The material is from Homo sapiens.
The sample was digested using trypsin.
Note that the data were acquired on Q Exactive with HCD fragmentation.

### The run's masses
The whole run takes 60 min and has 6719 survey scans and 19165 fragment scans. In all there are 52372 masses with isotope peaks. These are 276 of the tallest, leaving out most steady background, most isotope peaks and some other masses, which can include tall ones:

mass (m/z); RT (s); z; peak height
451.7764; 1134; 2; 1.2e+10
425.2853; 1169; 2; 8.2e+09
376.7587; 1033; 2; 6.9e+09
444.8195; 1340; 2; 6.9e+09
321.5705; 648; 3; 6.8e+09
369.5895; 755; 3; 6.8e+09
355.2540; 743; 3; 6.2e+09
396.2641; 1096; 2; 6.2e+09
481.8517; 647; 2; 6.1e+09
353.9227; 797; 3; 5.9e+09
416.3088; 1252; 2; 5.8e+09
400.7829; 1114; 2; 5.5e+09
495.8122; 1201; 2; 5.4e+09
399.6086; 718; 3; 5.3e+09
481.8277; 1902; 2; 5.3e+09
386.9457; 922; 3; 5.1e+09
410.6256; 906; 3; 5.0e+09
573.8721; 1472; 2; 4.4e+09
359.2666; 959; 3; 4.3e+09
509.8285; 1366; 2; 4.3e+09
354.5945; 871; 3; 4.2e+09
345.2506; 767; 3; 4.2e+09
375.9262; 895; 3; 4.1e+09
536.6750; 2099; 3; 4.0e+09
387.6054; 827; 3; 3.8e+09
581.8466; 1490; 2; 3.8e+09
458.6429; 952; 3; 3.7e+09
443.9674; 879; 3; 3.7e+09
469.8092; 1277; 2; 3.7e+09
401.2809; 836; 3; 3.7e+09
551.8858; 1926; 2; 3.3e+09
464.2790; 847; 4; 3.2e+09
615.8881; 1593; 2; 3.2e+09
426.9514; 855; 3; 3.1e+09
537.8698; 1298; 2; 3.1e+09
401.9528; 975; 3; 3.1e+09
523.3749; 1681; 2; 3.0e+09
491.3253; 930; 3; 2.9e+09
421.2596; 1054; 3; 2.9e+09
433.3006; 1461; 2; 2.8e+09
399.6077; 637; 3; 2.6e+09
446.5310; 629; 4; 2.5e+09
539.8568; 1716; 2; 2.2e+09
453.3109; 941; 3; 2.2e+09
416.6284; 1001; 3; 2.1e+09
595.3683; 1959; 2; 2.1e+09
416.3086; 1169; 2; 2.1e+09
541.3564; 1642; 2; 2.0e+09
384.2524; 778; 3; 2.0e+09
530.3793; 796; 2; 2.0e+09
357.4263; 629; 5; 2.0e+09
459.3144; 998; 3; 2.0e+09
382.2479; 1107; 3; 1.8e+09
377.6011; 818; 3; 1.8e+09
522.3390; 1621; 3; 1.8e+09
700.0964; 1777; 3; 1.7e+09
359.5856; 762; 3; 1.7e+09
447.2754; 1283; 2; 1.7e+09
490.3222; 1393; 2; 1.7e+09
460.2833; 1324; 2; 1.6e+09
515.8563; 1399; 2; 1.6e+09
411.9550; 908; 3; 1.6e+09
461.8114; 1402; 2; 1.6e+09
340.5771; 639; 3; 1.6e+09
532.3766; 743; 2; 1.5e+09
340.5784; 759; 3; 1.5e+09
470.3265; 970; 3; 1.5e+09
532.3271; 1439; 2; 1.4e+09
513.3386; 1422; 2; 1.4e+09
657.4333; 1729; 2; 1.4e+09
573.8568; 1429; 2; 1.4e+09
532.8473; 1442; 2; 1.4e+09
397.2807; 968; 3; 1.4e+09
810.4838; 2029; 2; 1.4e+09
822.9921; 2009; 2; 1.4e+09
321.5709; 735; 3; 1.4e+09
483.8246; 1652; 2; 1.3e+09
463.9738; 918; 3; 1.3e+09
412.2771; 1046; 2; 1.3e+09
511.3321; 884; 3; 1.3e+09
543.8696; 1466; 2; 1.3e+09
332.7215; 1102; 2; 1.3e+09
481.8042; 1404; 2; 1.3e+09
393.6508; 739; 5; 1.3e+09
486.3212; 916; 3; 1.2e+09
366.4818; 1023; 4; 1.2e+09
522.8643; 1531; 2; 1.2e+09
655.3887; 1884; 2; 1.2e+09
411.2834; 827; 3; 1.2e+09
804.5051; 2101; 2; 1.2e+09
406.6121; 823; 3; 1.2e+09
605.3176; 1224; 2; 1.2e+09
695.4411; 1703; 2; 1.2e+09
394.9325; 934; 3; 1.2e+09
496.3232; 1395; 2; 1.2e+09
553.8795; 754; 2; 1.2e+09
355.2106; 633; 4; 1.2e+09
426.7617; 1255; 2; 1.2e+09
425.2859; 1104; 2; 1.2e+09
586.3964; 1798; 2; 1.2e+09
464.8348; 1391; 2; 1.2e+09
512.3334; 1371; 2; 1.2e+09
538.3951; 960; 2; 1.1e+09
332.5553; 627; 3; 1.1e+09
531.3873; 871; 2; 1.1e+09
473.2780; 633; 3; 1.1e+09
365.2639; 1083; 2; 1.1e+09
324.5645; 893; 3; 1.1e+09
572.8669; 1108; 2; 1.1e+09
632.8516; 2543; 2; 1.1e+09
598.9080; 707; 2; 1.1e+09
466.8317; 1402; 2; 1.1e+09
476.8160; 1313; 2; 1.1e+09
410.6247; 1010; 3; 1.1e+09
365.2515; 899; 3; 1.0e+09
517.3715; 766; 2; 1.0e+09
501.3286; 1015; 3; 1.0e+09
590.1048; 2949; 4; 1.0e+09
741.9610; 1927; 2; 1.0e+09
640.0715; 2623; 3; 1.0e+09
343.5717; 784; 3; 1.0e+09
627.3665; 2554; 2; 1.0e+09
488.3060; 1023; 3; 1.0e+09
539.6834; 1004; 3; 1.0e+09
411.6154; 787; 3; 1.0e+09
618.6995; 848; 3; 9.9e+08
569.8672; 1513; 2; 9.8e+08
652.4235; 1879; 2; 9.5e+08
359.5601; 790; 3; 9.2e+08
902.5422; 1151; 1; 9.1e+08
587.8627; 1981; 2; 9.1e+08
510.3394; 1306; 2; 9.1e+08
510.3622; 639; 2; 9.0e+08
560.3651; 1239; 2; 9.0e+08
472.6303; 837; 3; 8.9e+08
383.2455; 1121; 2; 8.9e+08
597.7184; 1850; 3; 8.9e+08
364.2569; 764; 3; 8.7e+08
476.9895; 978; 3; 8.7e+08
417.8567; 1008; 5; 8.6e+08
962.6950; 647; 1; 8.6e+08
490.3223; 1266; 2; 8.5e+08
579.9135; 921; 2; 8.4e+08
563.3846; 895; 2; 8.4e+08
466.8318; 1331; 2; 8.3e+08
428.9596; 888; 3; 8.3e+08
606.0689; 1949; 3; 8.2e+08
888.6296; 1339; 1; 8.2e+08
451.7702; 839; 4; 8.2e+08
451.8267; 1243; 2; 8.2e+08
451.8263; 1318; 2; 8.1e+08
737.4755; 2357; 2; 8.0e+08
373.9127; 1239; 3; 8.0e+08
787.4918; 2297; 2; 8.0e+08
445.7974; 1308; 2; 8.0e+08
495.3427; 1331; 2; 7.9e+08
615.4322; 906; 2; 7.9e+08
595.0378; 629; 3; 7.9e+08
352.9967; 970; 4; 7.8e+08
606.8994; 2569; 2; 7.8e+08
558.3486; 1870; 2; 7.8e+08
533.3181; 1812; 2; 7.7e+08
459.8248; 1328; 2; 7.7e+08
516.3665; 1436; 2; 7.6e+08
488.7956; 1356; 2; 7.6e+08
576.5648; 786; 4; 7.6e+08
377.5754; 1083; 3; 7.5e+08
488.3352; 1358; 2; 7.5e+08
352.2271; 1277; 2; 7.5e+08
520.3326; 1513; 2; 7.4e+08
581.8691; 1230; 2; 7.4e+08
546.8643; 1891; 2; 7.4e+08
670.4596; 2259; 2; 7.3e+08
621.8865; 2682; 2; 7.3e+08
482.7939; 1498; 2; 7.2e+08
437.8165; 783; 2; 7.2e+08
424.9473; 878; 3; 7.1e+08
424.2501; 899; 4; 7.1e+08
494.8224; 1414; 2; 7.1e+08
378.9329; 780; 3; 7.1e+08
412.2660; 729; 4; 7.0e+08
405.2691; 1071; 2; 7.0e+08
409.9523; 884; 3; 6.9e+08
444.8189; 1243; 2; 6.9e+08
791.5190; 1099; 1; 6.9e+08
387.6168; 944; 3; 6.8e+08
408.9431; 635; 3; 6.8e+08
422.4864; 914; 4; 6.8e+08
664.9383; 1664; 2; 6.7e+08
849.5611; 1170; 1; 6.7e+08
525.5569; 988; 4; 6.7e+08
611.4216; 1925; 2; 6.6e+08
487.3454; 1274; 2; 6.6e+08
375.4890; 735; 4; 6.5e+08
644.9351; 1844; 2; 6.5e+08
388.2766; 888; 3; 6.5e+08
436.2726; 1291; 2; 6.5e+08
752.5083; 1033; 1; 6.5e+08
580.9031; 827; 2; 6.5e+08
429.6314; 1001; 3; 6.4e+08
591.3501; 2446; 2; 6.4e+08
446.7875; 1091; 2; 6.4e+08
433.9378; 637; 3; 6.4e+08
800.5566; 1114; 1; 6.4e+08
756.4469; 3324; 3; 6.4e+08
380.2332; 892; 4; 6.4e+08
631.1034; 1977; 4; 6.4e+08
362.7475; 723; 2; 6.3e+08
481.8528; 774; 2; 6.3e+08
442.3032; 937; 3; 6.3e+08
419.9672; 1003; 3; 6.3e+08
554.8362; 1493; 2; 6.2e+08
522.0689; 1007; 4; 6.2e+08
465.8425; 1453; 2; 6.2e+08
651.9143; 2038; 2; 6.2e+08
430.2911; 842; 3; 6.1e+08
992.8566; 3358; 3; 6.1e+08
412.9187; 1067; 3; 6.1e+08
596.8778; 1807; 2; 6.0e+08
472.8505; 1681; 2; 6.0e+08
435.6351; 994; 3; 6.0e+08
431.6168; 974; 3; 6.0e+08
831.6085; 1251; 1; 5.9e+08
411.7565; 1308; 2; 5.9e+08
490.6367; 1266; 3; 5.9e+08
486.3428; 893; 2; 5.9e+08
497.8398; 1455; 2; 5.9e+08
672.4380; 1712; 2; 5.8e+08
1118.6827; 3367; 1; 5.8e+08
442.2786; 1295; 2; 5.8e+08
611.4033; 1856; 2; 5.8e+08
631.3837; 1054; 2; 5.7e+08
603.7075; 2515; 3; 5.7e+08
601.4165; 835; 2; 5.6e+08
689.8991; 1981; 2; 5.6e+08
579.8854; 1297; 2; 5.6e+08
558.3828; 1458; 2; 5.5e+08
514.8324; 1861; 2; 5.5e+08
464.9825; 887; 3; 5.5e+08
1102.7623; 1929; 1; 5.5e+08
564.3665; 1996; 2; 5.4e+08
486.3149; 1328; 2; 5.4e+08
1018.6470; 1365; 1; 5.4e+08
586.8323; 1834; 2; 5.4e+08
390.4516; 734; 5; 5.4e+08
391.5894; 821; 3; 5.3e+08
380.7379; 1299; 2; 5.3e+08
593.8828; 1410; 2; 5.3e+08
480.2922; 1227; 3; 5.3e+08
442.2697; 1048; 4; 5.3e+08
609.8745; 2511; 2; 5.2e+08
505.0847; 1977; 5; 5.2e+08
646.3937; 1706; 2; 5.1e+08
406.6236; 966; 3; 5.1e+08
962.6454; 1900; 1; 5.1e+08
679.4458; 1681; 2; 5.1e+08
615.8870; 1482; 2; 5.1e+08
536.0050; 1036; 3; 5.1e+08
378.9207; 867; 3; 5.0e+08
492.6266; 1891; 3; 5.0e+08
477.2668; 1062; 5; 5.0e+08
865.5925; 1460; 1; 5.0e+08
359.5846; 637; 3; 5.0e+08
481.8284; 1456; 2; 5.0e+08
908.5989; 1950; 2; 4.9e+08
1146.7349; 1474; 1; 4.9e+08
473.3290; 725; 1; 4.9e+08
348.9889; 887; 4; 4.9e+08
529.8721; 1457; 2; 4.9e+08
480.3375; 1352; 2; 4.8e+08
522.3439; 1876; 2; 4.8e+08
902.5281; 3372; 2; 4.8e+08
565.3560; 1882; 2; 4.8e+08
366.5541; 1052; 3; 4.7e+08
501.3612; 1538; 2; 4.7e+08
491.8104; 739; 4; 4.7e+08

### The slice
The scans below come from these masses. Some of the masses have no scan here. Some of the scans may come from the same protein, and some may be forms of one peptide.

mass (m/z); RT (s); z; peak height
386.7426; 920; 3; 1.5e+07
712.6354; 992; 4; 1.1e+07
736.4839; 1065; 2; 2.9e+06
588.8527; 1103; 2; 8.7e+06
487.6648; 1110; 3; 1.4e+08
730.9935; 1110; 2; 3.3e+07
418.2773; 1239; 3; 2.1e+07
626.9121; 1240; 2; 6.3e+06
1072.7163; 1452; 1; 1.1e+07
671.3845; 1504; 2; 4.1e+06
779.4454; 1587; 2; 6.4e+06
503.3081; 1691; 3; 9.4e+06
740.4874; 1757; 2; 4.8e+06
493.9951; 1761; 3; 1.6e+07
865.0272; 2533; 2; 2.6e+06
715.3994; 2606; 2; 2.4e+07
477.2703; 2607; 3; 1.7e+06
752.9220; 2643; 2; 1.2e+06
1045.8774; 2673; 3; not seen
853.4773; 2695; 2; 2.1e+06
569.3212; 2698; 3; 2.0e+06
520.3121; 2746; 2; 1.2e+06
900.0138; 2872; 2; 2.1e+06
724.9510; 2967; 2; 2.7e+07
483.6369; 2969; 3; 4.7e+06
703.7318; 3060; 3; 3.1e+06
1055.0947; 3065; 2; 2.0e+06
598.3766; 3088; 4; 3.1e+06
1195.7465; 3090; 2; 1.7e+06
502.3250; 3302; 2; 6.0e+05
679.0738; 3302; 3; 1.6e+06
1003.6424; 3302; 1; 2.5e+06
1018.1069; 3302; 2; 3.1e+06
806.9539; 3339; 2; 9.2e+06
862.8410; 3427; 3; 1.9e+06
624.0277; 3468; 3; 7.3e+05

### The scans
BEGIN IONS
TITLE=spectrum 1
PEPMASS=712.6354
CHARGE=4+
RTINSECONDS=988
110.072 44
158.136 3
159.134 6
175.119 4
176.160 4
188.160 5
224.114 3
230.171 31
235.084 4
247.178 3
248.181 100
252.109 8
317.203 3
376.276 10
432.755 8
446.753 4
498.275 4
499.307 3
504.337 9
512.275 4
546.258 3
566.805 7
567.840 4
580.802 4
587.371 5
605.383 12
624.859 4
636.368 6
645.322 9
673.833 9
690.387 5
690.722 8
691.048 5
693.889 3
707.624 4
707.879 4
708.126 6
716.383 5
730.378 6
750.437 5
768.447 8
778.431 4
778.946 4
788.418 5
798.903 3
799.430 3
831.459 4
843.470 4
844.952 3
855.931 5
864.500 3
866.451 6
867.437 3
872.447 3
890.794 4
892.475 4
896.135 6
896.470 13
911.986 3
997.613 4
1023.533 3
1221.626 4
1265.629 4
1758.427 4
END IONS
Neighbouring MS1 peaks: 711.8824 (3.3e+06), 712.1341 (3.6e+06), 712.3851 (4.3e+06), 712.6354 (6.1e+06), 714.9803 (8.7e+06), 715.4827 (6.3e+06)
Suggested sequence: unassigned

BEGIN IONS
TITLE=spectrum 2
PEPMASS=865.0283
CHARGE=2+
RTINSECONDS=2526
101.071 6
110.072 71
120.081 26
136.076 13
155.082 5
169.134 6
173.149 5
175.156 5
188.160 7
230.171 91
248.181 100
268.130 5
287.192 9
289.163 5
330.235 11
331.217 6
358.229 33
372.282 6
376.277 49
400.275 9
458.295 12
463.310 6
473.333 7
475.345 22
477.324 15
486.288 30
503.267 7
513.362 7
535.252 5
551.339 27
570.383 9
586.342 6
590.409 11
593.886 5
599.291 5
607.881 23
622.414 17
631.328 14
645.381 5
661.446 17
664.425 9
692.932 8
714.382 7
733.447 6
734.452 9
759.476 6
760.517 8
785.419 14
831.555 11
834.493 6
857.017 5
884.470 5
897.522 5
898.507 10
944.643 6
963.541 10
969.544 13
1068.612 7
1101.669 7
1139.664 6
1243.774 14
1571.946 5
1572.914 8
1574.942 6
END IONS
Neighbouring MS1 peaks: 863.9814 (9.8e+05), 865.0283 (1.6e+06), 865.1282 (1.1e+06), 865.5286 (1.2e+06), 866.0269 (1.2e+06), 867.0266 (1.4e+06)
Suggested sequence: [TMT6plex]-QQPMALAVALTK[TMT6plex]
Posterior probability: 99%
Other candidates: none in contention
From: Lysosomal alpha-glucosidase (GAA, P10253)
Fragment assignments:
* 101.071 = imm Q
* 230.171 = cleaved tag
* 330.235 = a1
* 358.229 = b1
* 376.277 = y1
* 458.295 = a2
* 477.324 = y2
* 486.288 = b2
* 590.409 = y3
* 661.446 = y4
* 714.382 = b4
* 760.517 = y5
* 785.419 = b5
* 831.555 = y6
* 898.507 = b6
* 944.643 = y7
* 969.544 = b7
* 1068.612 = b8
* 1243.774 = y10

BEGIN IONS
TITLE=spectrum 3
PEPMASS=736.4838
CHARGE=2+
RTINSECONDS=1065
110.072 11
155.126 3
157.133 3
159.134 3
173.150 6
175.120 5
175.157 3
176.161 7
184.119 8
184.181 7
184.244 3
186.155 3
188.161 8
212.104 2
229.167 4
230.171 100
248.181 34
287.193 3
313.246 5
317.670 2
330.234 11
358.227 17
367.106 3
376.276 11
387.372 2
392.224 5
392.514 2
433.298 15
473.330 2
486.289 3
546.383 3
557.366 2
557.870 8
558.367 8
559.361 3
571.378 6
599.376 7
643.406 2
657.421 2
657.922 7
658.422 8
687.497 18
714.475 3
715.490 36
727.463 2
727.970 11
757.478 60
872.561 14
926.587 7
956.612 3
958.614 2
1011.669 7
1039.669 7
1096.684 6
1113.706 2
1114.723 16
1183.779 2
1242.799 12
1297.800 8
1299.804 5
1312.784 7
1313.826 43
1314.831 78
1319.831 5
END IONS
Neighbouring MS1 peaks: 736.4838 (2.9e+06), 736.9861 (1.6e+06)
Suggested sequence: [TMT6plex]-QK[TMT6plex]PNLGK[TMT6plex]
Posterior probability: 95%
Other candidates: none in contention
From: ATP-binding cassette sub-family E member 1 (ABCE1, P61221)
Fragment assignments:
* 230.171 = cleaved tag
* 330.234 = a1
* 358.227 = b1
* 376.276 = y1
* 433.298 = y2
* 546.383 = y3
* 557.870 = y6^2
* 558.367 = y6^2+i
* 643.406 = y4-NH3
* 687.497 = a2
* 715.490 = b2
* 727.463 = parent-H2O^2
* 727.970 = parent-NH3^2
* 757.478 = y5
* 926.587 = b4
* 1011.669 = a5
* 1039.669 = b5
* 1096.684 = b6
* 1114.723 = y6

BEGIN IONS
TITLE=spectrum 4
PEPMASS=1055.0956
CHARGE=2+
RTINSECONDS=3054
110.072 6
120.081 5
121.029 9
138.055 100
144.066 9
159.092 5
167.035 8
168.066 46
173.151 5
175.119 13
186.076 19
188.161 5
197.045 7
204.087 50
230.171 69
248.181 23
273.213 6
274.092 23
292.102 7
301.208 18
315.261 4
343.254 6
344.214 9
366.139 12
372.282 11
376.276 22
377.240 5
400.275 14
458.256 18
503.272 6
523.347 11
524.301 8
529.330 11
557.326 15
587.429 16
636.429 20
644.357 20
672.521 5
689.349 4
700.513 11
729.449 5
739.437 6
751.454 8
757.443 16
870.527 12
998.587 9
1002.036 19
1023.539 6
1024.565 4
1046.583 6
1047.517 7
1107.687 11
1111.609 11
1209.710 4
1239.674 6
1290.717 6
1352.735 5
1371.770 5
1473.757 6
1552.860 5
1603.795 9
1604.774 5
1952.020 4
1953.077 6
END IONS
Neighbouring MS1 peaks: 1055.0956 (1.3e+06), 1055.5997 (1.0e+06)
Suggested sequence: [TMT6plex]-NNVSLLQSC[Carbamidomethyl]IDLFK[TMT6plex]
Posterior probability: 99%
Other candidates: none in contention
From: Sorting nexin-5 (SNX5, Q9Y5X3)
Fragment assignments:
* 120.081 = imm F
* 230.171 = cleaved tag
* 344.214 = b1
* 376.276 = y1
* 458.256 = b2
* 523.347 = y2
* 529.330 = a3
* 557.326 = b3
* 636.429 = y3
* 644.357 = b4
* 729.449 = a5
* 739.437 = b5-H2O
* 751.454 = y4
* 757.443 = b5
* 870.527 = b6
* 998.587 = b7
* 1024.565 = y6
* 1046.583 = parent-NH3^2
* 1111.609 = y7
* 1239.674 = y8
* 1352.735 = y9
* 1473.757 = b11
* 1552.860 = y11

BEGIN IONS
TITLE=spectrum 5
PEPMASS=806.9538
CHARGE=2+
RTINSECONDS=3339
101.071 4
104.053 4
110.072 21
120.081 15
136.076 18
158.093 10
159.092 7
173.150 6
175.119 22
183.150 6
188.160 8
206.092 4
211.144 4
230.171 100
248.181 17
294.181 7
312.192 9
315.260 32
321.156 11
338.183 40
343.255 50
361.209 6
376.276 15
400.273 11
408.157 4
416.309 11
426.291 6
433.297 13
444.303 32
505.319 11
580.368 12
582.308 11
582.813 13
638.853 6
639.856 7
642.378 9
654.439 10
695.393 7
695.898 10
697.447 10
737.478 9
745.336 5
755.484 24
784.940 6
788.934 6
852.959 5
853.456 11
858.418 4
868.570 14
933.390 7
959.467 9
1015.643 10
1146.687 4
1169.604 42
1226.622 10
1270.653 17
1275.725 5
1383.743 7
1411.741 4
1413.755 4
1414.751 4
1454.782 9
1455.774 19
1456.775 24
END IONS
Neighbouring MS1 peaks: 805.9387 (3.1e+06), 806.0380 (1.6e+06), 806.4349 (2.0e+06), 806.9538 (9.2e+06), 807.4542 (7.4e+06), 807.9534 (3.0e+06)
Suggested sequence: [TMT6plex]-LTPITIFMEYR
Posterior probability: 99%
Other candidates: none in contention
From: Integrin alpha-V (ITGAV, P06756)
Fragment assignments:
* 104.053 = imm M
* 120.081 = imm F
* 136.076 = imm Y
* 158.093 = y1-NH3
* 175.119 = y1
* 183.150 = internal PI-CO
* 211.144 = internal PI
* 230.171 = cleaved tag
* 294.181 = internal TPI-H2O
* 312.192 = internal TPI
* 315.260 = a1
* 321.156 = y2-NH3
* 338.183 = y2
* 343.255 = b1
* 408.157 = internal FME
* 416.309 = a2
* 426.291 = b2-H2O
* 444.303 = b2
* 654.439 = b4
* 737.478 = b5-H2O
* 745.336 = y5
* 755.484 = b5
* 858.418 = y6
* 868.570 = b6
* 959.467 = y7
* 1015.643 = b7
* 1146.687 = b8
* 1169.604 = y9
* 1270.653 = y10
* 1275.725 = b9

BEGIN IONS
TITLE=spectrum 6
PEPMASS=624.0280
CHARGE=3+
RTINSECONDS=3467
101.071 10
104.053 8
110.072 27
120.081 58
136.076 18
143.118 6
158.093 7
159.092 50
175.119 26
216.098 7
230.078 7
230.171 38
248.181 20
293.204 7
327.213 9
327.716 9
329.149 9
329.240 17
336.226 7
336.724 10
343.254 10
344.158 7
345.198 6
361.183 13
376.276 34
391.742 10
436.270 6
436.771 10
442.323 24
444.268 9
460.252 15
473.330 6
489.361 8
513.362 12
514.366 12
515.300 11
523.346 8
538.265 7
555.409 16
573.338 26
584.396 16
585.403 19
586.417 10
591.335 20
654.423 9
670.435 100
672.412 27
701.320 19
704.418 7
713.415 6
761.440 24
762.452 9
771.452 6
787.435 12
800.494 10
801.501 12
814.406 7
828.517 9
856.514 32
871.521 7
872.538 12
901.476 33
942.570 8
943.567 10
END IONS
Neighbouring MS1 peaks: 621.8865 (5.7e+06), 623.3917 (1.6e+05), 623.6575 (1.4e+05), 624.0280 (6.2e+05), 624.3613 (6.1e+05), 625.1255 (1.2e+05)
Suggested sequence: [TMT6plex]-VLIDWINDVLVGER
Posterior probability: 99%
Other candidates: none in contention
From: Alpha-parvin (PARVA, Q9NVD7)
Fragment assignments:
* 158.093 = y1-NH3
* 159.092 = imm W
* 175.119 = y1
* 230.171 = cleaved tag
* 329.149 = internal NDV
* 329.240 = b1
* 344.158 = y3-NH3
* 361.183 = y3
* 442.323 = b2
* 460.252 = y4
* 555.409 = b3
* 573.338 = y5
* 670.435 = b4
* 672.412 = y6
* 787.435 = y7
* 828.517 = a5
* 856.514 = b5
* 901.476 = y8

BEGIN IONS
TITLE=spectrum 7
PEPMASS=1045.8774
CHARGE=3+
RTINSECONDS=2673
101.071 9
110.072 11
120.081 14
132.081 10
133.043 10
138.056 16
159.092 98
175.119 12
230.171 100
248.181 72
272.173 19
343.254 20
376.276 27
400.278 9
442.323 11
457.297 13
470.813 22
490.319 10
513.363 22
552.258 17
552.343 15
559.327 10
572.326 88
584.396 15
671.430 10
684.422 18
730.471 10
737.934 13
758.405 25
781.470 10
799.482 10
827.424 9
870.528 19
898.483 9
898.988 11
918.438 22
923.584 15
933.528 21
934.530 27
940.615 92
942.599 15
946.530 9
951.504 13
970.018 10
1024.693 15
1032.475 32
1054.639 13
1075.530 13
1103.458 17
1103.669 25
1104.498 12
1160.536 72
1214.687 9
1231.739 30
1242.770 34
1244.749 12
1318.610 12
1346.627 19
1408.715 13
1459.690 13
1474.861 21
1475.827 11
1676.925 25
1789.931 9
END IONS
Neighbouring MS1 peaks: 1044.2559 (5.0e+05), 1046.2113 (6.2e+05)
Suggested sequence: [TMT6plex]-GGLDWC[Carbamidomethyl]NAGWLSDGSVQYPITK[TMT6plex]PR
Posterior probability: 99%
Other candidates: none in contention
From: Hyaluronan and proteoglycan link protein 1 (HAPLN1, P10915)
Fragment assignments:
* 101.071 = imm Q
* 133.043 = imm C(cam)
* 159.092 = imm W
* 175.119 = y1
* 230.171 = cleaved tag
* 272.173 = y2
* 457.297 = b3
* 470.813 = y6^2
* 552.343 = y7^2
* 572.326 = b4
* 730.471 = y4
* 737.934 = y11^2
* 758.405 = b5
* 918.438 = b6
* 923.584 = y6-NH3
* 940.615 = y6
* 1032.475 = b7
* 1103.669 = y7
* 1160.536 = b9
* 1231.739 = y8
* 1346.627 = b10
* 1459.690 = b11
* 1474.861 = y11
* 1676.925 = y13

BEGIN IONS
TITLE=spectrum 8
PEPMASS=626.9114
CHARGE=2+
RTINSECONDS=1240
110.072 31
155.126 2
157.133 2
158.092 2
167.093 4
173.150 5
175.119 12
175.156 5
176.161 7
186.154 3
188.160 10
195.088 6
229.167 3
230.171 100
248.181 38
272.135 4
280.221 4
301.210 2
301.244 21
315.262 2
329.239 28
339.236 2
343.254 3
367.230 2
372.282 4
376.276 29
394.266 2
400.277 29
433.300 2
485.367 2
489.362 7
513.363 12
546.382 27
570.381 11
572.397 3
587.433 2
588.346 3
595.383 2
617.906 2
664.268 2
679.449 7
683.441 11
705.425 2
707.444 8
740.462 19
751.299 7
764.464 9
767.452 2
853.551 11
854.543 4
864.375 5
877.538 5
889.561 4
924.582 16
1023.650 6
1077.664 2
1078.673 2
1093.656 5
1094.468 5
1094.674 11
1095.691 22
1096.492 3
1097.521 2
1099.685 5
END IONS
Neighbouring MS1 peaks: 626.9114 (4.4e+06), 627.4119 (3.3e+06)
Suggested sequence: [TMT6plex]-VALGHGLK[TMT6plex]
Posterior probability: 99%
Other candidates: none in contention
From: FACT complex subunit SSRP1 (SSRP1, Q08945)
Fragment assignments:
* 110.072 = imm H
* 167.093 = internal GH-CO
* 195.088 = internal GH
* 230.171 = cleaved tag
* 301.244 = a1
* 329.239 = b1
* 372.282 = a2
* 376.276 = y1
* 400.277 = b2
* 485.367 = a3
* 489.362 = y2
* 513.363 = b3
* 546.382 = y3
* 570.381 = b4
* 617.906 = parent-H2O^2
* 679.449 = a5
* 683.441 = y4
* 707.444 = b5
* 740.462 = y5
* 764.464 = b6
* 853.551 = y6
* 877.538 = b7
* 924.582 = y7

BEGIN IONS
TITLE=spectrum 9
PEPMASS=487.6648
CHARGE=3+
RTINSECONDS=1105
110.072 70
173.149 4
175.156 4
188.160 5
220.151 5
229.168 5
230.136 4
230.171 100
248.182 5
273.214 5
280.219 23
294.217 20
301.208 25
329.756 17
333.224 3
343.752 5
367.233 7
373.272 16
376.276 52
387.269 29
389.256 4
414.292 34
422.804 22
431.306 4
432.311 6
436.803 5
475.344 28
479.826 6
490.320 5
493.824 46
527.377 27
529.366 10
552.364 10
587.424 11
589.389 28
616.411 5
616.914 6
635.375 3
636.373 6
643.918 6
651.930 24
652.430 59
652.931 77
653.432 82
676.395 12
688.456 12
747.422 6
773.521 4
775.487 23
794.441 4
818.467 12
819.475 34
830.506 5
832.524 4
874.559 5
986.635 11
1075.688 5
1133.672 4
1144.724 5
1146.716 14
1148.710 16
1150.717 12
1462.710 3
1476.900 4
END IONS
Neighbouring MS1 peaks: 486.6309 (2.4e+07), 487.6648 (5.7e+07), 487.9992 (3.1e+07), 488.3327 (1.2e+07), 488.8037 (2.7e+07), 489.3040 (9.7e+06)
Suggested sequence: [TMT6plex]-K[TMT6plex]VSVNVK[TMT6plex]
Posterior probability: 99%
Other candidates: none in contention
From: Caveolae-associated protein 1 (CAVIN1, Q6NZI2)
Fragment assignments:
* 230.171 = cleaved tag
* 294.217 = b1^2
* 343.752 = b2^2
* 376.276 = y1
* 387.269 = b3^2
* 436.803 = b4^2
* 475.344 = y2
* 493.824 = b5^2
* 587.424 = b1
* 589.389 = y3
* 688.456 = y4
* 773.521 = b3
* 775.487 = y5
* 874.559 = y6
* 986.635 = b5

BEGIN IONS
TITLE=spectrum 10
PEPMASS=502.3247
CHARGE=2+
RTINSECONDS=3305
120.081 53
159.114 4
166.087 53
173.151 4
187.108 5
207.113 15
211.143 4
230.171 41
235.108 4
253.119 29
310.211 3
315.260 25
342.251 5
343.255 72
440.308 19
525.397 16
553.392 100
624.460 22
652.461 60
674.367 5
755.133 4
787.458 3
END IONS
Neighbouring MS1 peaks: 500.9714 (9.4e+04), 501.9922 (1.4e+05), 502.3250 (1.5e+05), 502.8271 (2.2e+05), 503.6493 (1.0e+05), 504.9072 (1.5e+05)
Suggested sequence: [TMT6plex]-LPLVVSF
Posterior probability: 99%
Other candidates: none in contention
From: Ragulator complex protein LAMTOR3 (LAMTOR3, Q9UHA4)
Fragment assignments:
* 120.081 = imm F
* 159.114 = internal VS-CO
* 166.087 = y1
* 187.108 = internal VS
* 211.143 = internal PL
* 230.171 = cleaved tag
* 235.108 = y2-H2O
* 253.119 = y2
* 310.211 = internal PLV
* 315.260 = a1
* 343.255 = b1
* 440.308 = b2
* 525.397 = a3
* 553.392 = b3
* 652.461 = b4

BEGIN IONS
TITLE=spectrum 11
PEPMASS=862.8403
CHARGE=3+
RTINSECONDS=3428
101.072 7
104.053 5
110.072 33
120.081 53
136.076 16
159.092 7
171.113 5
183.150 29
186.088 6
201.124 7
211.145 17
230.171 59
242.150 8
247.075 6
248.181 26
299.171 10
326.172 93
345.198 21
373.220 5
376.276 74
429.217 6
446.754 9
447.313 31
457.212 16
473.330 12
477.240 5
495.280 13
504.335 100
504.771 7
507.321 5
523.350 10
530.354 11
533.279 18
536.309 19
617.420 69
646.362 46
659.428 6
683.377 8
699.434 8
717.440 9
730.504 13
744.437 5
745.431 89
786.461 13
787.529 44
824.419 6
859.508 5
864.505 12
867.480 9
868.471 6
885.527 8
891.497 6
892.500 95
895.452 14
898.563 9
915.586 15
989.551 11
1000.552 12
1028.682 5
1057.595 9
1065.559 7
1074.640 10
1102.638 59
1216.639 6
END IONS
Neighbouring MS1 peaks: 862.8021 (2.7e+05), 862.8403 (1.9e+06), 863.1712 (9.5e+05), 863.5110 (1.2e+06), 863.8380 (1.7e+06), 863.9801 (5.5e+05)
Suggested sequence: [TMT6plex]-N[Deamidated]STIVFPLPIDMLQGIIGAK[TMT6plex]
Posterior probability: 99%
Other candidates: none in contention
From: Stomatin (STOM, P27105)
Fragment assignments:
* 101.072 = imm Q
* 104.053 = imm M
* 120.081 = imm F
* 171.113 = internal GI
* 183.150 = internal PL-CO
* 186.088 = internal QG
* 211.145 = internal PL
* 230.171 = cleaved tag
* 242.150 = internal LQ
* 247.075 = internal DM
* 299.171 = internal LQG
* 326.172 = internal PID
* 345.198 = b1
* 376.276 = y1
* 447.313 = y2
* 457.212 = internal PIDM
* 504.335 = y3
* 533.279 = b3
* 536.309 = internal PLPID
* 617.420 = y4
* 646.362 = b4
* 717.440 = a5
* 730.504 = y5
* 745.431 = b5
* 787.529 = y6
* 864.505 = a6
* 892.500 = b6
* 898.563 = y7-NH3
* 915.586 = y7
* 989.551 = b7
* 1074.640 = a8
* 1102.638 = b8

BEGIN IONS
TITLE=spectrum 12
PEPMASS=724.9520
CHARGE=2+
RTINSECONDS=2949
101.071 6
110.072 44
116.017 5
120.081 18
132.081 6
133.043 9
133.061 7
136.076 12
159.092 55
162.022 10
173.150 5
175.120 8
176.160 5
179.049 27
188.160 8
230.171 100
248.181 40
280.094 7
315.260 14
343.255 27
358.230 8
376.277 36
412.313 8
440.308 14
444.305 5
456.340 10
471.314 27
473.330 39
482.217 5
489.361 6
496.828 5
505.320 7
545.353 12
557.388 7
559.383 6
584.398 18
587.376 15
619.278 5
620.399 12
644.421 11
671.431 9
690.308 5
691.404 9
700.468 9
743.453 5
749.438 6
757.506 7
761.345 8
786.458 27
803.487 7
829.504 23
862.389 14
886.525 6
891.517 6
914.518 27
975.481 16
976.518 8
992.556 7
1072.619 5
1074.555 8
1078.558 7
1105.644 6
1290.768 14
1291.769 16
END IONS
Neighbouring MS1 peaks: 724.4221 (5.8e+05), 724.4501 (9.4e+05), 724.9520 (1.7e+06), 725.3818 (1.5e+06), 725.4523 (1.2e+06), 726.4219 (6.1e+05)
Suggested sequence: [TMT6plex]-PLFLEFPK[TMT6plex]
Posterior probability: 90%
Other candidates: none in contention
From: Lysosomal alpha-glucosidase (GAA, P10253)
Fragment assignments:
* 120.081 = imm F
* 230.171 = cleaved tag
* 376.277 = y1
* 412.313 = a2
* 440.308 = b2
* 473.330 = y2
* 559.383 = a3
* 587.376 = b3
* 620.399 = y3
* 700.468 = b4
* 749.438 = y4
* 829.504 = b5
* 1105.644 = y7-NH3
Another precursor seems to contribute: [TMT6plex]-LLTSLWEK[TMT6plex] (2+), giving b2 456.340, y2 505.320, b3 557.388, b4 644.421, y3 691.404, b5 757.506, y5 891.517

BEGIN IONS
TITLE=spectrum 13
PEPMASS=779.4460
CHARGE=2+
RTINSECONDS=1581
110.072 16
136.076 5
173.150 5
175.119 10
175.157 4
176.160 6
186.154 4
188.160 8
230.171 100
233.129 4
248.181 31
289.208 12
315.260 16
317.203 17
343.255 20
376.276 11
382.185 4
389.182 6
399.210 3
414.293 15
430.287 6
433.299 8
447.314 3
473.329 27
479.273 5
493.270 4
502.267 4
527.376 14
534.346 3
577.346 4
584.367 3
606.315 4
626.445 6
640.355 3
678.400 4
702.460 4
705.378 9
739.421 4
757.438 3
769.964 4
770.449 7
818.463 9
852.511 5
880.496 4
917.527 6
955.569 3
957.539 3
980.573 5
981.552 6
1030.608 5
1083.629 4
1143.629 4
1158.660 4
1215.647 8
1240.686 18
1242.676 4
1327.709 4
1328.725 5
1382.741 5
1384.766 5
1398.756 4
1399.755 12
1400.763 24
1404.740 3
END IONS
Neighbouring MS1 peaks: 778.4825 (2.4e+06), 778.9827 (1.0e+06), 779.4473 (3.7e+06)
Suggested sequence: [TMT6plex]-ISFTGSTTTGK[TMT6plex]
Posterior probability: 90%
Other candidates: none in contention
From: Succinate-semialdehyde dehydrogenase, mitochondrial (ALDH5A1, P51649)
Fragment assignments:
* 230.171 = cleaved tag
* 315.260 = a1
* 343.255 = b1
* 376.276 = y1
* 430.287 = b2
* 433.299 = y2
* 534.346 = y3
* 678.400 = b4
* 770.449 = parent-H2O^2
* 880.496 = y7
* 981.552 = y8
* 1215.647 = y10
Another precursor seems to contribute: [TMT6plex]-SPYQLVLQHSR (2+), giving y1 175.119, y3 399.210, y5 640.355, b4 705.378, y6 739.421, b5 818.463, y7 852.511, b6 917.527, y8 980.573, y9 1143.629, y10 1240.686

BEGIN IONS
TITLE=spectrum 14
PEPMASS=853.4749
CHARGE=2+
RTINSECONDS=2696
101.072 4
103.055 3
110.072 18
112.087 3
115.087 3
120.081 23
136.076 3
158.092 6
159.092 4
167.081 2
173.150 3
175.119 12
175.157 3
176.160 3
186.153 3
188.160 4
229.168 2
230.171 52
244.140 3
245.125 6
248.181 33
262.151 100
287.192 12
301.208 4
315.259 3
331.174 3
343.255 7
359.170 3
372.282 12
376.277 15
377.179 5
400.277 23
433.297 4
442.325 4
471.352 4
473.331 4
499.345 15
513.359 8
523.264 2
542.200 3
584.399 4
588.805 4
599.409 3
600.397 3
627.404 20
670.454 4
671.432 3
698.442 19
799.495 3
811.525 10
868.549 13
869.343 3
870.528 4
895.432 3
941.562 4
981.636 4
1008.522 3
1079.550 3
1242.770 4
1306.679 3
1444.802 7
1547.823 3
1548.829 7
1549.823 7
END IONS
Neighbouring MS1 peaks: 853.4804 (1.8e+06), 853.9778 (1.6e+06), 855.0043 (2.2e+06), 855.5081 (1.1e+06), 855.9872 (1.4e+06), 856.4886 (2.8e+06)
Suggested sequence: [TMT6plex]-GLVQALGLSNFN[Deamidated]SR
Posterior probability: 99%
Other candidates: none in contention
From: Aldo-keto reductase family 1 member A1 (AKR1A1, P14550)
Fragment assignments:
* 101.072 = imm Q
* 112.087 = imm R-NH3
* 120.081 = imm F
* 158.092 = y1-NH3
* 175.119 = y1
* 230.171 = cleaved tag
* 244.140 = y2-H2O
* 245.125 = y2-NH3
* 262.151 = y2
* 287.192 = b1
* 359.170 = y3-H2O
* 372.282 = a2
* 377.179 = y3
* 400.277 = b2
* 471.352 = a3
* 499.345 = b3
* 599.409 = a4
* 627.404 = b4
* 698.442 = b5
* 811.525 = b6
* 868.549 = b7
* 895.432 = y8
* 981.636 = b8
* 1008.522 = y9
* 1079.550 = y10
* 1306.679 = y12
* 1444.802 = b12

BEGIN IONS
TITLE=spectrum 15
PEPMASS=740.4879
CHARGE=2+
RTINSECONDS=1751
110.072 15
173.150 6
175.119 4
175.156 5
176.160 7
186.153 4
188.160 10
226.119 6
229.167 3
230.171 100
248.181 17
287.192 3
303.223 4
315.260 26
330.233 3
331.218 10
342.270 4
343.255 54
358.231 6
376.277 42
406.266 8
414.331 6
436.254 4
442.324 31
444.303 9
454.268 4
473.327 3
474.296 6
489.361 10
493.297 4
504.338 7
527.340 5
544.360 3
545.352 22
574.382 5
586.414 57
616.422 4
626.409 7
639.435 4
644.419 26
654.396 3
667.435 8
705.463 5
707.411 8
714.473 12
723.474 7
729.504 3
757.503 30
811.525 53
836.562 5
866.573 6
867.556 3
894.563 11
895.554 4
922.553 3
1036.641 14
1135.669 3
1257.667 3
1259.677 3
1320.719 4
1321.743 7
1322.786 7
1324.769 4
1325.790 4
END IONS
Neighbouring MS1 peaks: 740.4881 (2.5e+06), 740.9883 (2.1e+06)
Suggested sequence: [TMT6plex]-TLTVLHPLK[TMT6plex]
Posterior probability: 99%
Other candidates: none in contention
From: Protein YIPF5 (YIPF5, Q969M3)
Fragment assignments:
* 110.072 = imm H
* 230.171 = cleaved tag
* 303.223 = a1
* 331.218 = b1
* 376.277 = y1
* 444.303 = b2
* 489.361 = y2
* 527.340 = b3-H2O
* 545.352 = b3
* 586.414 = y3
* 616.422 = a4
* 626.409 = b4-H2O
* 644.419 = b4
* 705.463 = y4-H2O
* 723.474 = y4
* 757.503 = b5
* 836.562 = y5
* 866.573 = a6
* 894.563 = b6
Another precursor seems to contribute: [TMT6plex]-IVPQPPLQK[TMT6plex] (2+), giving b2 442.324, y2 504.338, b4 667.435, y4 714.473, y5 811.525, y7 1036.641

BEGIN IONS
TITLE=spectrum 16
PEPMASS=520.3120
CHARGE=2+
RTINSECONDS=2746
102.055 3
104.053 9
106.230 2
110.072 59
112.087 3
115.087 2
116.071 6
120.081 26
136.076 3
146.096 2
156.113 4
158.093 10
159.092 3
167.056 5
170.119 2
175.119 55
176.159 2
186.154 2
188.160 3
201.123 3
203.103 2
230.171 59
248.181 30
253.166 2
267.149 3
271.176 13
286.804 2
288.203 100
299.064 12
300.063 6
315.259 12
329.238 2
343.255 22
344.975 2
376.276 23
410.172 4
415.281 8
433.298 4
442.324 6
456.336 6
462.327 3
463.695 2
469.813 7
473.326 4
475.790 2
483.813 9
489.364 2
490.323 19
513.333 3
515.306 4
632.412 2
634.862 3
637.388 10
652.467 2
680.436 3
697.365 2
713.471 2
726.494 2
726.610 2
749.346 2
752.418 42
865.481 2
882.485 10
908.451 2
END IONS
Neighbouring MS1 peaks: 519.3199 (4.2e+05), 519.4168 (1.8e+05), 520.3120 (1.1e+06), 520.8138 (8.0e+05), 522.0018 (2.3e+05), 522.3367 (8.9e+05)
Suggested sequence: unknown

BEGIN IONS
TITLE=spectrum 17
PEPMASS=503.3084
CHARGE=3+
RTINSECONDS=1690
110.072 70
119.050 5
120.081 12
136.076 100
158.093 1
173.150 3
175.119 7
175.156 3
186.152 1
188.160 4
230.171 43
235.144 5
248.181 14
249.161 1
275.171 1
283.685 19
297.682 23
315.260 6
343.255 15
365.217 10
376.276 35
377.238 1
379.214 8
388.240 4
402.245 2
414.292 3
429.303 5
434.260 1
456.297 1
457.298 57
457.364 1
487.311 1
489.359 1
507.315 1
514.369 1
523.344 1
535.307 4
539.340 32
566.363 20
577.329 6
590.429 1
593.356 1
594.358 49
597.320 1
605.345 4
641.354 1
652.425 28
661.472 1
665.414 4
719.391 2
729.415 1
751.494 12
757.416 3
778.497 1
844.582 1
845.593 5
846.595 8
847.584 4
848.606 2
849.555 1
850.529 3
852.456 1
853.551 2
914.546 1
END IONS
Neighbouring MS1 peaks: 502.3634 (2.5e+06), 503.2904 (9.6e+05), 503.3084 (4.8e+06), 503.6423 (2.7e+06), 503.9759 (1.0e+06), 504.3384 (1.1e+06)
Suggested sequence: [TMT6plex]-LNHYVLYK[TMT6plex]
Posterior probability: 99%
Other candidates: none in contention
From: 26S proteasome non-ATPase regulatory subunit 3 (PSMD3, O43242)
Fragment assignments:
* 110.072 = imm H
* 136.076 = imm Y
* 230.171 = cleaved tag
* 297.682 = b3^2
* 315.260 = a1
* 343.255 = b1
* 376.276 = y1
* 379.214 = b4^2
* 429.303 = a2
* 457.298 = b2
* 539.340 = y2
* 566.363 = a3
* 577.329 = b3-NH3
* 594.358 = b3
* 652.425 = y3
* 751.494 = y4
* 757.416 = b4

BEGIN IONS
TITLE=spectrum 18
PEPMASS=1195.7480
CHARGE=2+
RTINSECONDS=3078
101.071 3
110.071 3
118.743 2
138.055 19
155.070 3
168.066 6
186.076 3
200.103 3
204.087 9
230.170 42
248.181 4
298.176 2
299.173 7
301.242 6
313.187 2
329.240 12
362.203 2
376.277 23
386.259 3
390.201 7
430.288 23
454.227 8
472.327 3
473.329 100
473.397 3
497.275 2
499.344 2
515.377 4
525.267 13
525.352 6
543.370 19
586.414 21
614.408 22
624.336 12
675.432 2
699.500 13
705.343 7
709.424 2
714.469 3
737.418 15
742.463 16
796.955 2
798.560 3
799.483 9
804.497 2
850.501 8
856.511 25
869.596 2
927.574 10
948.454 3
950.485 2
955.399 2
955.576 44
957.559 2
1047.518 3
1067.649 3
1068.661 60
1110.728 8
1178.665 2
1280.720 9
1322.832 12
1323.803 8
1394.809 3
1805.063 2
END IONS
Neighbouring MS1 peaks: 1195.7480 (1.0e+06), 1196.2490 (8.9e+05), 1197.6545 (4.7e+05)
Suggested sequence: [TMT6plex]-VTIAQGGVLPN[Deamidated]IQAVLLPK[TMT6plex]
Posterior probability: 98%
Other candidates: none in contention
From: Histone H2A type 1-A (H2AC1, Q96QV6) (or a close relative)
Fragment assignments:
* 101.071 = imm Q
* 200.103 = internal AQ
* 230.170 = cleaved tag
* 299.173 = internal QAV
* 301.242 = a1
* 313.187 = internal IAQ
* 329.240 = b1
* 376.277 = y1
* 430.288 = b2
* 454.227 = internal PN[Deamidated]IQ
* 473.329 = y2
* 515.377 = a3
* 525.267 = internal PN[Deamidated]IQA
* 525.352 = b3-H2O
* 543.370 = b3
* 586.414 = y3
* 614.408 = b4
* 624.336 = internal PN[Deamidated]IQAV
* 699.500 = y4
* 714.469 = a5
* 742.463 = b5
* 798.560 = y5
* 799.483 = b6
* 856.511 = b7
* 869.596 = y6
* 955.576 = b8
* 1068.661 = b9
* 1110.728 = y8
* 1280.720 = b11
* 1322.832 = y10
* 1805.063 = b16

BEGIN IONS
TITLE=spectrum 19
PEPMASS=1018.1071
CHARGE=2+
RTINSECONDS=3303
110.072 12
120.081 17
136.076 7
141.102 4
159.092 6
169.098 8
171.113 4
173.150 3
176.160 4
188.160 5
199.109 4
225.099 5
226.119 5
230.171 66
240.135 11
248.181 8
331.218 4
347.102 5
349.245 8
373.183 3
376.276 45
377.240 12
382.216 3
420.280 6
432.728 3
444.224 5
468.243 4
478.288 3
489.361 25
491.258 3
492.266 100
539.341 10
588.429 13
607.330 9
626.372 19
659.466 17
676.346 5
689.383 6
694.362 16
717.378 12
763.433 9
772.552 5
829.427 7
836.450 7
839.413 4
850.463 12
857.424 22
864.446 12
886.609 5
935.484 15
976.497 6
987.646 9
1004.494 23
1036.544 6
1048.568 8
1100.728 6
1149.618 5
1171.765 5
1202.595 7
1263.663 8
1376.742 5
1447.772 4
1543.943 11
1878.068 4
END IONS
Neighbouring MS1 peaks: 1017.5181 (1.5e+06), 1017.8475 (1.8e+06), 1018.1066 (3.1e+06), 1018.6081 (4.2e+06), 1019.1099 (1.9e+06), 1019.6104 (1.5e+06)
Suggested sequence: [TMT6plex]-FDPQFALTNIAVLK[TMT6plex]
Posterior probability: 99%
Other candidates: none in contention
From: HLA class II histocompatibility antigen, DQ alpha 1 chain (HLA-DQA1, P01909)
Fragment assignments:
* 120.081 = imm F
* 171.113 = internal AV
* 226.119 = internal PQ
* 230.171 = cleaved tag
* 349.245 = a1
* 376.276 = y1
* 377.240 = b1
* 444.224 = internal PQFA
* 489.361 = y2
* 492.266 = b2
* 588.429 = y3
* 659.466 = y4
* 689.383 = a4
* 717.378 = b4
* 772.552 = y5
* 836.450 = a5
* 864.446 = b5
* 935.484 = b6
* 987.646 = y7
* 1048.568 = b7
* 1100.728 = y8
* 1149.618 = b8
* 1171.765 = y9
* 1263.663 = b9
* 1376.742 = b10
* 1447.772 = b11
* 1543.943 = y12

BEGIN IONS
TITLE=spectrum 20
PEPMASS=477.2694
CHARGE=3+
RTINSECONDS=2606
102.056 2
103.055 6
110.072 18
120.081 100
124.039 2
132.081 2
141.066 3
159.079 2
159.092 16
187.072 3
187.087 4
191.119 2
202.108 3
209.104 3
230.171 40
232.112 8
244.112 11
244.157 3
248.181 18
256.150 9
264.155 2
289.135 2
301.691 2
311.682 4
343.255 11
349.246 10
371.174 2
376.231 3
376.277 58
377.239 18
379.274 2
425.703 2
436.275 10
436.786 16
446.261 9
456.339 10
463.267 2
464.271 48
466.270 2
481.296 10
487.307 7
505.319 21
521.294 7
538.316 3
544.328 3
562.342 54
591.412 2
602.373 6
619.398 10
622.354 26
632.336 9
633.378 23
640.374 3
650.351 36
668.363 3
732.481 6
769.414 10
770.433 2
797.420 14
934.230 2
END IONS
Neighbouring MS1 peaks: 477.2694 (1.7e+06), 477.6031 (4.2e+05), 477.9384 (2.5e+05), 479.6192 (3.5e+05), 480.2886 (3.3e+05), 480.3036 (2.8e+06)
Suggested sequence: [TMT6plex]-FSWFAGEK[TMT6plex]
Posterior probability: 98%
Other candidates: none in contention
From: Glutathione S-transferase Mu 3 (GSTM3, P21266)
Fragment assignments:
* 102.056 = imm E
* 120.081 = imm F
* 159.079 = internal GE-CO
* 159.092 = imm W
* 187.072 = internal GE
* 230.171 = cleaved tag
* 244.157 = y2-H2O^2
* 349.246 = a1
* 376.277 = y1
* 377.239 = b1
* 436.275 = a2
* 446.261 = b2-H2O
* 464.271 = b2
* 487.307 = y2-H2O
* 505.319 = y2
* 544.328 = y3-H2O
* 562.342 = y3
* 622.354 = a3
* 632.336 = b3-H2O
* 633.378 = y4
* 650.351 = b3
* 797.420 = b4

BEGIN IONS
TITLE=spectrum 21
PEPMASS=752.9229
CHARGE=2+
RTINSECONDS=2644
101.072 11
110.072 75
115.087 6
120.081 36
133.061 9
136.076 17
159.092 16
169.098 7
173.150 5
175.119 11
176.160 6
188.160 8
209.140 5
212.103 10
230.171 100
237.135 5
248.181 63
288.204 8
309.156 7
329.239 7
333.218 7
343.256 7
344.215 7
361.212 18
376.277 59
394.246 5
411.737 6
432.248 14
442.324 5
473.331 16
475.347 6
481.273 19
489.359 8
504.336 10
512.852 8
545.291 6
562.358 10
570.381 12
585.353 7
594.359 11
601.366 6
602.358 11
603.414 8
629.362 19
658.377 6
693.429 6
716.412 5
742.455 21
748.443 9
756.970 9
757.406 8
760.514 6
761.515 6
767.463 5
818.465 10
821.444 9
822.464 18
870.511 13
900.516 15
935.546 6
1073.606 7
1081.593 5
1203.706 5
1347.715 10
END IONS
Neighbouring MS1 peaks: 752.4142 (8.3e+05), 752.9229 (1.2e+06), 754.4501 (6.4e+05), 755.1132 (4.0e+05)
Suggested sequence: [TMT6plex]-MAPVEWWK[TMT6plex]
Posterior probability: 99%
Other candidates: none in contention
From: Obscurin (OBSCN, Q5VST9)
Fragment assignments:
* 159.092 = imm W
* 230.171 = cleaved tag
* 333.218 = a1
* 361.212 = b1
* 376.277 = y1
* 432.248 = b2
* 562.358 = y2
* 748.443 = y3
* 757.406 = b5
* 1073.606 = y6

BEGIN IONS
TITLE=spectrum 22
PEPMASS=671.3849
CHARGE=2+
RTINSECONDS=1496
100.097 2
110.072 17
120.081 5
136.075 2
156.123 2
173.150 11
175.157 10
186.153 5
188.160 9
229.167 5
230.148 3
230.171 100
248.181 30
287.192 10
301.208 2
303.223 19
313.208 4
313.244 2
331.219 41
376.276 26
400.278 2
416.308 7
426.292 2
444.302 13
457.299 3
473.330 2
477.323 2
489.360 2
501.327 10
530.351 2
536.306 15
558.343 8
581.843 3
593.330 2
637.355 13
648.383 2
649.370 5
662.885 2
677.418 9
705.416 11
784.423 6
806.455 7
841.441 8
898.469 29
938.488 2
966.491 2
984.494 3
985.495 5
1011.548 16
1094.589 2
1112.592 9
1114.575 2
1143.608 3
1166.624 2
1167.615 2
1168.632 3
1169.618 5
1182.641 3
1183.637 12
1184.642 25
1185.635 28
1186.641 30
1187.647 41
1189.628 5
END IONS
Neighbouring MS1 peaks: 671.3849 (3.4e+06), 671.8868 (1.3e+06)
Suggested sequence: [TMT6plex]-GTAVFTC[Carbamidomethyl]K[TMT6plex]
Posterior probability: 95%
Other candidates: none in contention
From: Obscurin (OBSCN, Q5VST9)
Fragment assignments:
* 120.081 = imm F
* 230.171 = cleaved tag
* 287.192 = b1
* 376.276 = y1
* 530.351 = a4
* 536.306 = y2
* 558.343 = b4
* 637.355 = y3
* 677.418 = a5
* 705.416 = b5
* 784.423 = y4
* 806.455 = b6
* 966.491 = b7

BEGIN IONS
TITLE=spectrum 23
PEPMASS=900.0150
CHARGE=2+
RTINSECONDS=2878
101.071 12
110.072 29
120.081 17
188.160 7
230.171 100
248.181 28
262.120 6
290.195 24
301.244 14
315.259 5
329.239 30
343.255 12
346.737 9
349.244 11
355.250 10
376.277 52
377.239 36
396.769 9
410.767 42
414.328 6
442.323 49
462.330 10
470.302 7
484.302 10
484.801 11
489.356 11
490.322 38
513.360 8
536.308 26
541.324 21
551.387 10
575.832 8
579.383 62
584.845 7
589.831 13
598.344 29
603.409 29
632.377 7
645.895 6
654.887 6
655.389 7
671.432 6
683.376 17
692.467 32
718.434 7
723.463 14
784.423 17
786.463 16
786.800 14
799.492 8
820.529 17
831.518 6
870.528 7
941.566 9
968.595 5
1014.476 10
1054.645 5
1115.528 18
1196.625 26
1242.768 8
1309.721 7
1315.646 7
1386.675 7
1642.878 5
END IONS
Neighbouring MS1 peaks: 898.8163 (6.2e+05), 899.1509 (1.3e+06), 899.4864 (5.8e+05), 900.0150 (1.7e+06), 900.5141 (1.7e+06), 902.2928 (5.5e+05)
Suggested sequence: [TMT6plex]-FILPC[Carbamidomethyl]TDSFIK[TMT6plex]
Posterior probability: 99%
Other candidates: none in contention
From: Stomatin (STOM, P27105)
Fragment assignments:
* 120.081 = imm F
* 230.171 = cleaved tag
* 349.244 = a1
* 376.277 = y1
* 377.239 = b1
* 462.330 = a2
* 489.356 = y2
* 490.322 = b2
* 603.409 = b3
* 723.463 = y4
* 1196.625 = y8
* 1309.721 = y9

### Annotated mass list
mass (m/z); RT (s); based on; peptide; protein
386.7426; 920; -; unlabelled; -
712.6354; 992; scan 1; unlabelled; -
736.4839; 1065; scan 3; [TMT6plex]-QK[TMT6plex]PNLGK[TMT6plex]; ABCE1
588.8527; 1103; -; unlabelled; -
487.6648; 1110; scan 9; [TMT6plex]-K[TMT6plex]VSVNVK[TMT6plex]; CAVIN1
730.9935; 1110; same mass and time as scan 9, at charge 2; [TMT6plex]-K[TMT6plex]VSVNVK[TMT6plex]; CAVIN1
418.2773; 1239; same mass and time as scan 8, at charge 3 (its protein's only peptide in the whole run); [TMT6plex]-VALGHGLK[TMT6plex]; SSRP1 (rests on one peptide)
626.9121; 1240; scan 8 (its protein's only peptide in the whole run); [TMT6plex]-VALGHGLK[TMT6plex]; SSRP1 (rests on one peptide)
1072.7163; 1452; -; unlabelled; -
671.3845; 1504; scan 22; [TMT6plex]-GTAVFTC[Carbamidomethyl]K[TMT6plex]; OBSCN
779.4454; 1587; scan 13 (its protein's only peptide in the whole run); [TMT6plex]-ISFTGSTTTGK[TMT6plex]; ALDH5A1 (rests on one peptide)
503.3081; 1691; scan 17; [TMT6plex]-LNHYVLYK[TMT6plex]; PSMD3
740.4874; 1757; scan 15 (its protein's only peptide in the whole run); [TMT6plex]-TLTVLHPLK[TMT6plex]; YIPF5 (rests on one peptide)
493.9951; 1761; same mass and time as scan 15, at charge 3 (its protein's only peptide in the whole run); [TMT6plex]-TLTVLHPLK[TMT6plex]; YIPF5 (rests on one peptide)
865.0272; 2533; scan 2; [TMT6plex]-QQPMALAVALTK[TMT6plex]; GAA
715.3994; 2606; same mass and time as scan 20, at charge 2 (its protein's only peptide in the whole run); [TMT6plex]-FSWFAGEK[TMT6plex]; GSTM3 (rests on one peptide)
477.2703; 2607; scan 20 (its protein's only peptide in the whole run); [TMT6plex]-FSWFAGEK[TMT6plex]; GSTM3 (rests on one peptide)
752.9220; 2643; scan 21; [TMT6plex]-MAPVEWWK[TMT6plex]; OBSCN
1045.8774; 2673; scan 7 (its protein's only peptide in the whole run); [TMT6plex]-GGLDWC[Carbamidomethyl]NAGWLSDGSVQYPITK[TMT6plex]PR; HAPLN1 (rests on one peptide)
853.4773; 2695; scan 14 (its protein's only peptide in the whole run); [TMT6plex]-GLVQALGLSNFN[Deamidated]SR; AKR1A1 (rests on one peptide)
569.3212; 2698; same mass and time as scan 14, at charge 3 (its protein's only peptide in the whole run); [TMT6plex]-GLVQALGLSNFN[Deamidated]SR; AKR1A1 (rests on one peptide)
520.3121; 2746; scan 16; unlabelled; -
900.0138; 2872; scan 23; [TMT6plex]-FILPC[Carbamidomethyl]TDSFIK[TMT6plex]; STOM
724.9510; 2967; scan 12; [TMT6plex]-PLFLEFPK[TMT6plex]; GAA
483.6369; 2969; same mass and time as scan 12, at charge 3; [TMT6plex]-PLFLEFPK[TMT6plex]; GAA
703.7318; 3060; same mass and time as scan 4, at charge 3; [TMT6plex]-NNVSLLQSC[Carbamidomethyl]IDLFK[TMT6plex]; SNX5
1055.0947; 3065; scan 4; [TMT6plex]-NNVSLLQSC[Carbamidomethyl]IDLFK[TMT6plex]; SNX5
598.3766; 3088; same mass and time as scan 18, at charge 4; [TMT6plex]-VTIAQGGVLPN[Deamidated]IQAVLLPK[TMT6plex]; H2AC1 (or a close relative)
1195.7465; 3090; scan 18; [TMT6plex]-VTIAQGGVLPN[Deamidated]IQAVLLPK[TMT6plex]; H2AC1 (or a close relative)
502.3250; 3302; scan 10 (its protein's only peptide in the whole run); [TMT6plex]-LPLVVSF; LAMTOR3 (rests on one peptide)
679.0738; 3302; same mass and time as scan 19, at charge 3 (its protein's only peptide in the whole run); [TMT6plex]-FDPQFALTNIAVLK[TMT6plex]; HLA-DQA1 (rests on one peptide)
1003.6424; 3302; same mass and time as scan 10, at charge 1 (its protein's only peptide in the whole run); [TMT6plex]-LPLVVSF; LAMTOR3 (rests on one peptide)
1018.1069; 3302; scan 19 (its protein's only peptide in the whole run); [TMT6plex]-FDPQFALTNIAVLK[TMT6plex]; HLA-DQA1 (rests on one peptide)
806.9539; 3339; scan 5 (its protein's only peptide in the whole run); [TMT6plex]-LTPITIFMEYR; ITGAV (rests on one peptide)
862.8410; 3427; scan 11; [TMT6plex]-N[Deamidated]STIVFPLPIDMLQGIIGAK[TMT6plex]; STOM
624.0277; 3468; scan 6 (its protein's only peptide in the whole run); [TMT6plex]-VLIDWINDVLVGER; PARVA (rests on one peptide)

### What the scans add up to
- Scans 2 and 12: 2 peptides of Lysosomal alpha-glucosidase (GAA, P10253). These scans cover residues 726-733 and 838-849 of its 952 residues.
- Scans 11 and 23: 2 peptides of Stomatin (STOM, P27105). These scans cover residues 83-93 and 264-283 of its 288 residues.
- Scans 21 and 22: 2 peptides of Obscurin (OBSCN, Q5VST9). These scans cover residues 2931-2938 and 3652-3659 of its 7968 residues.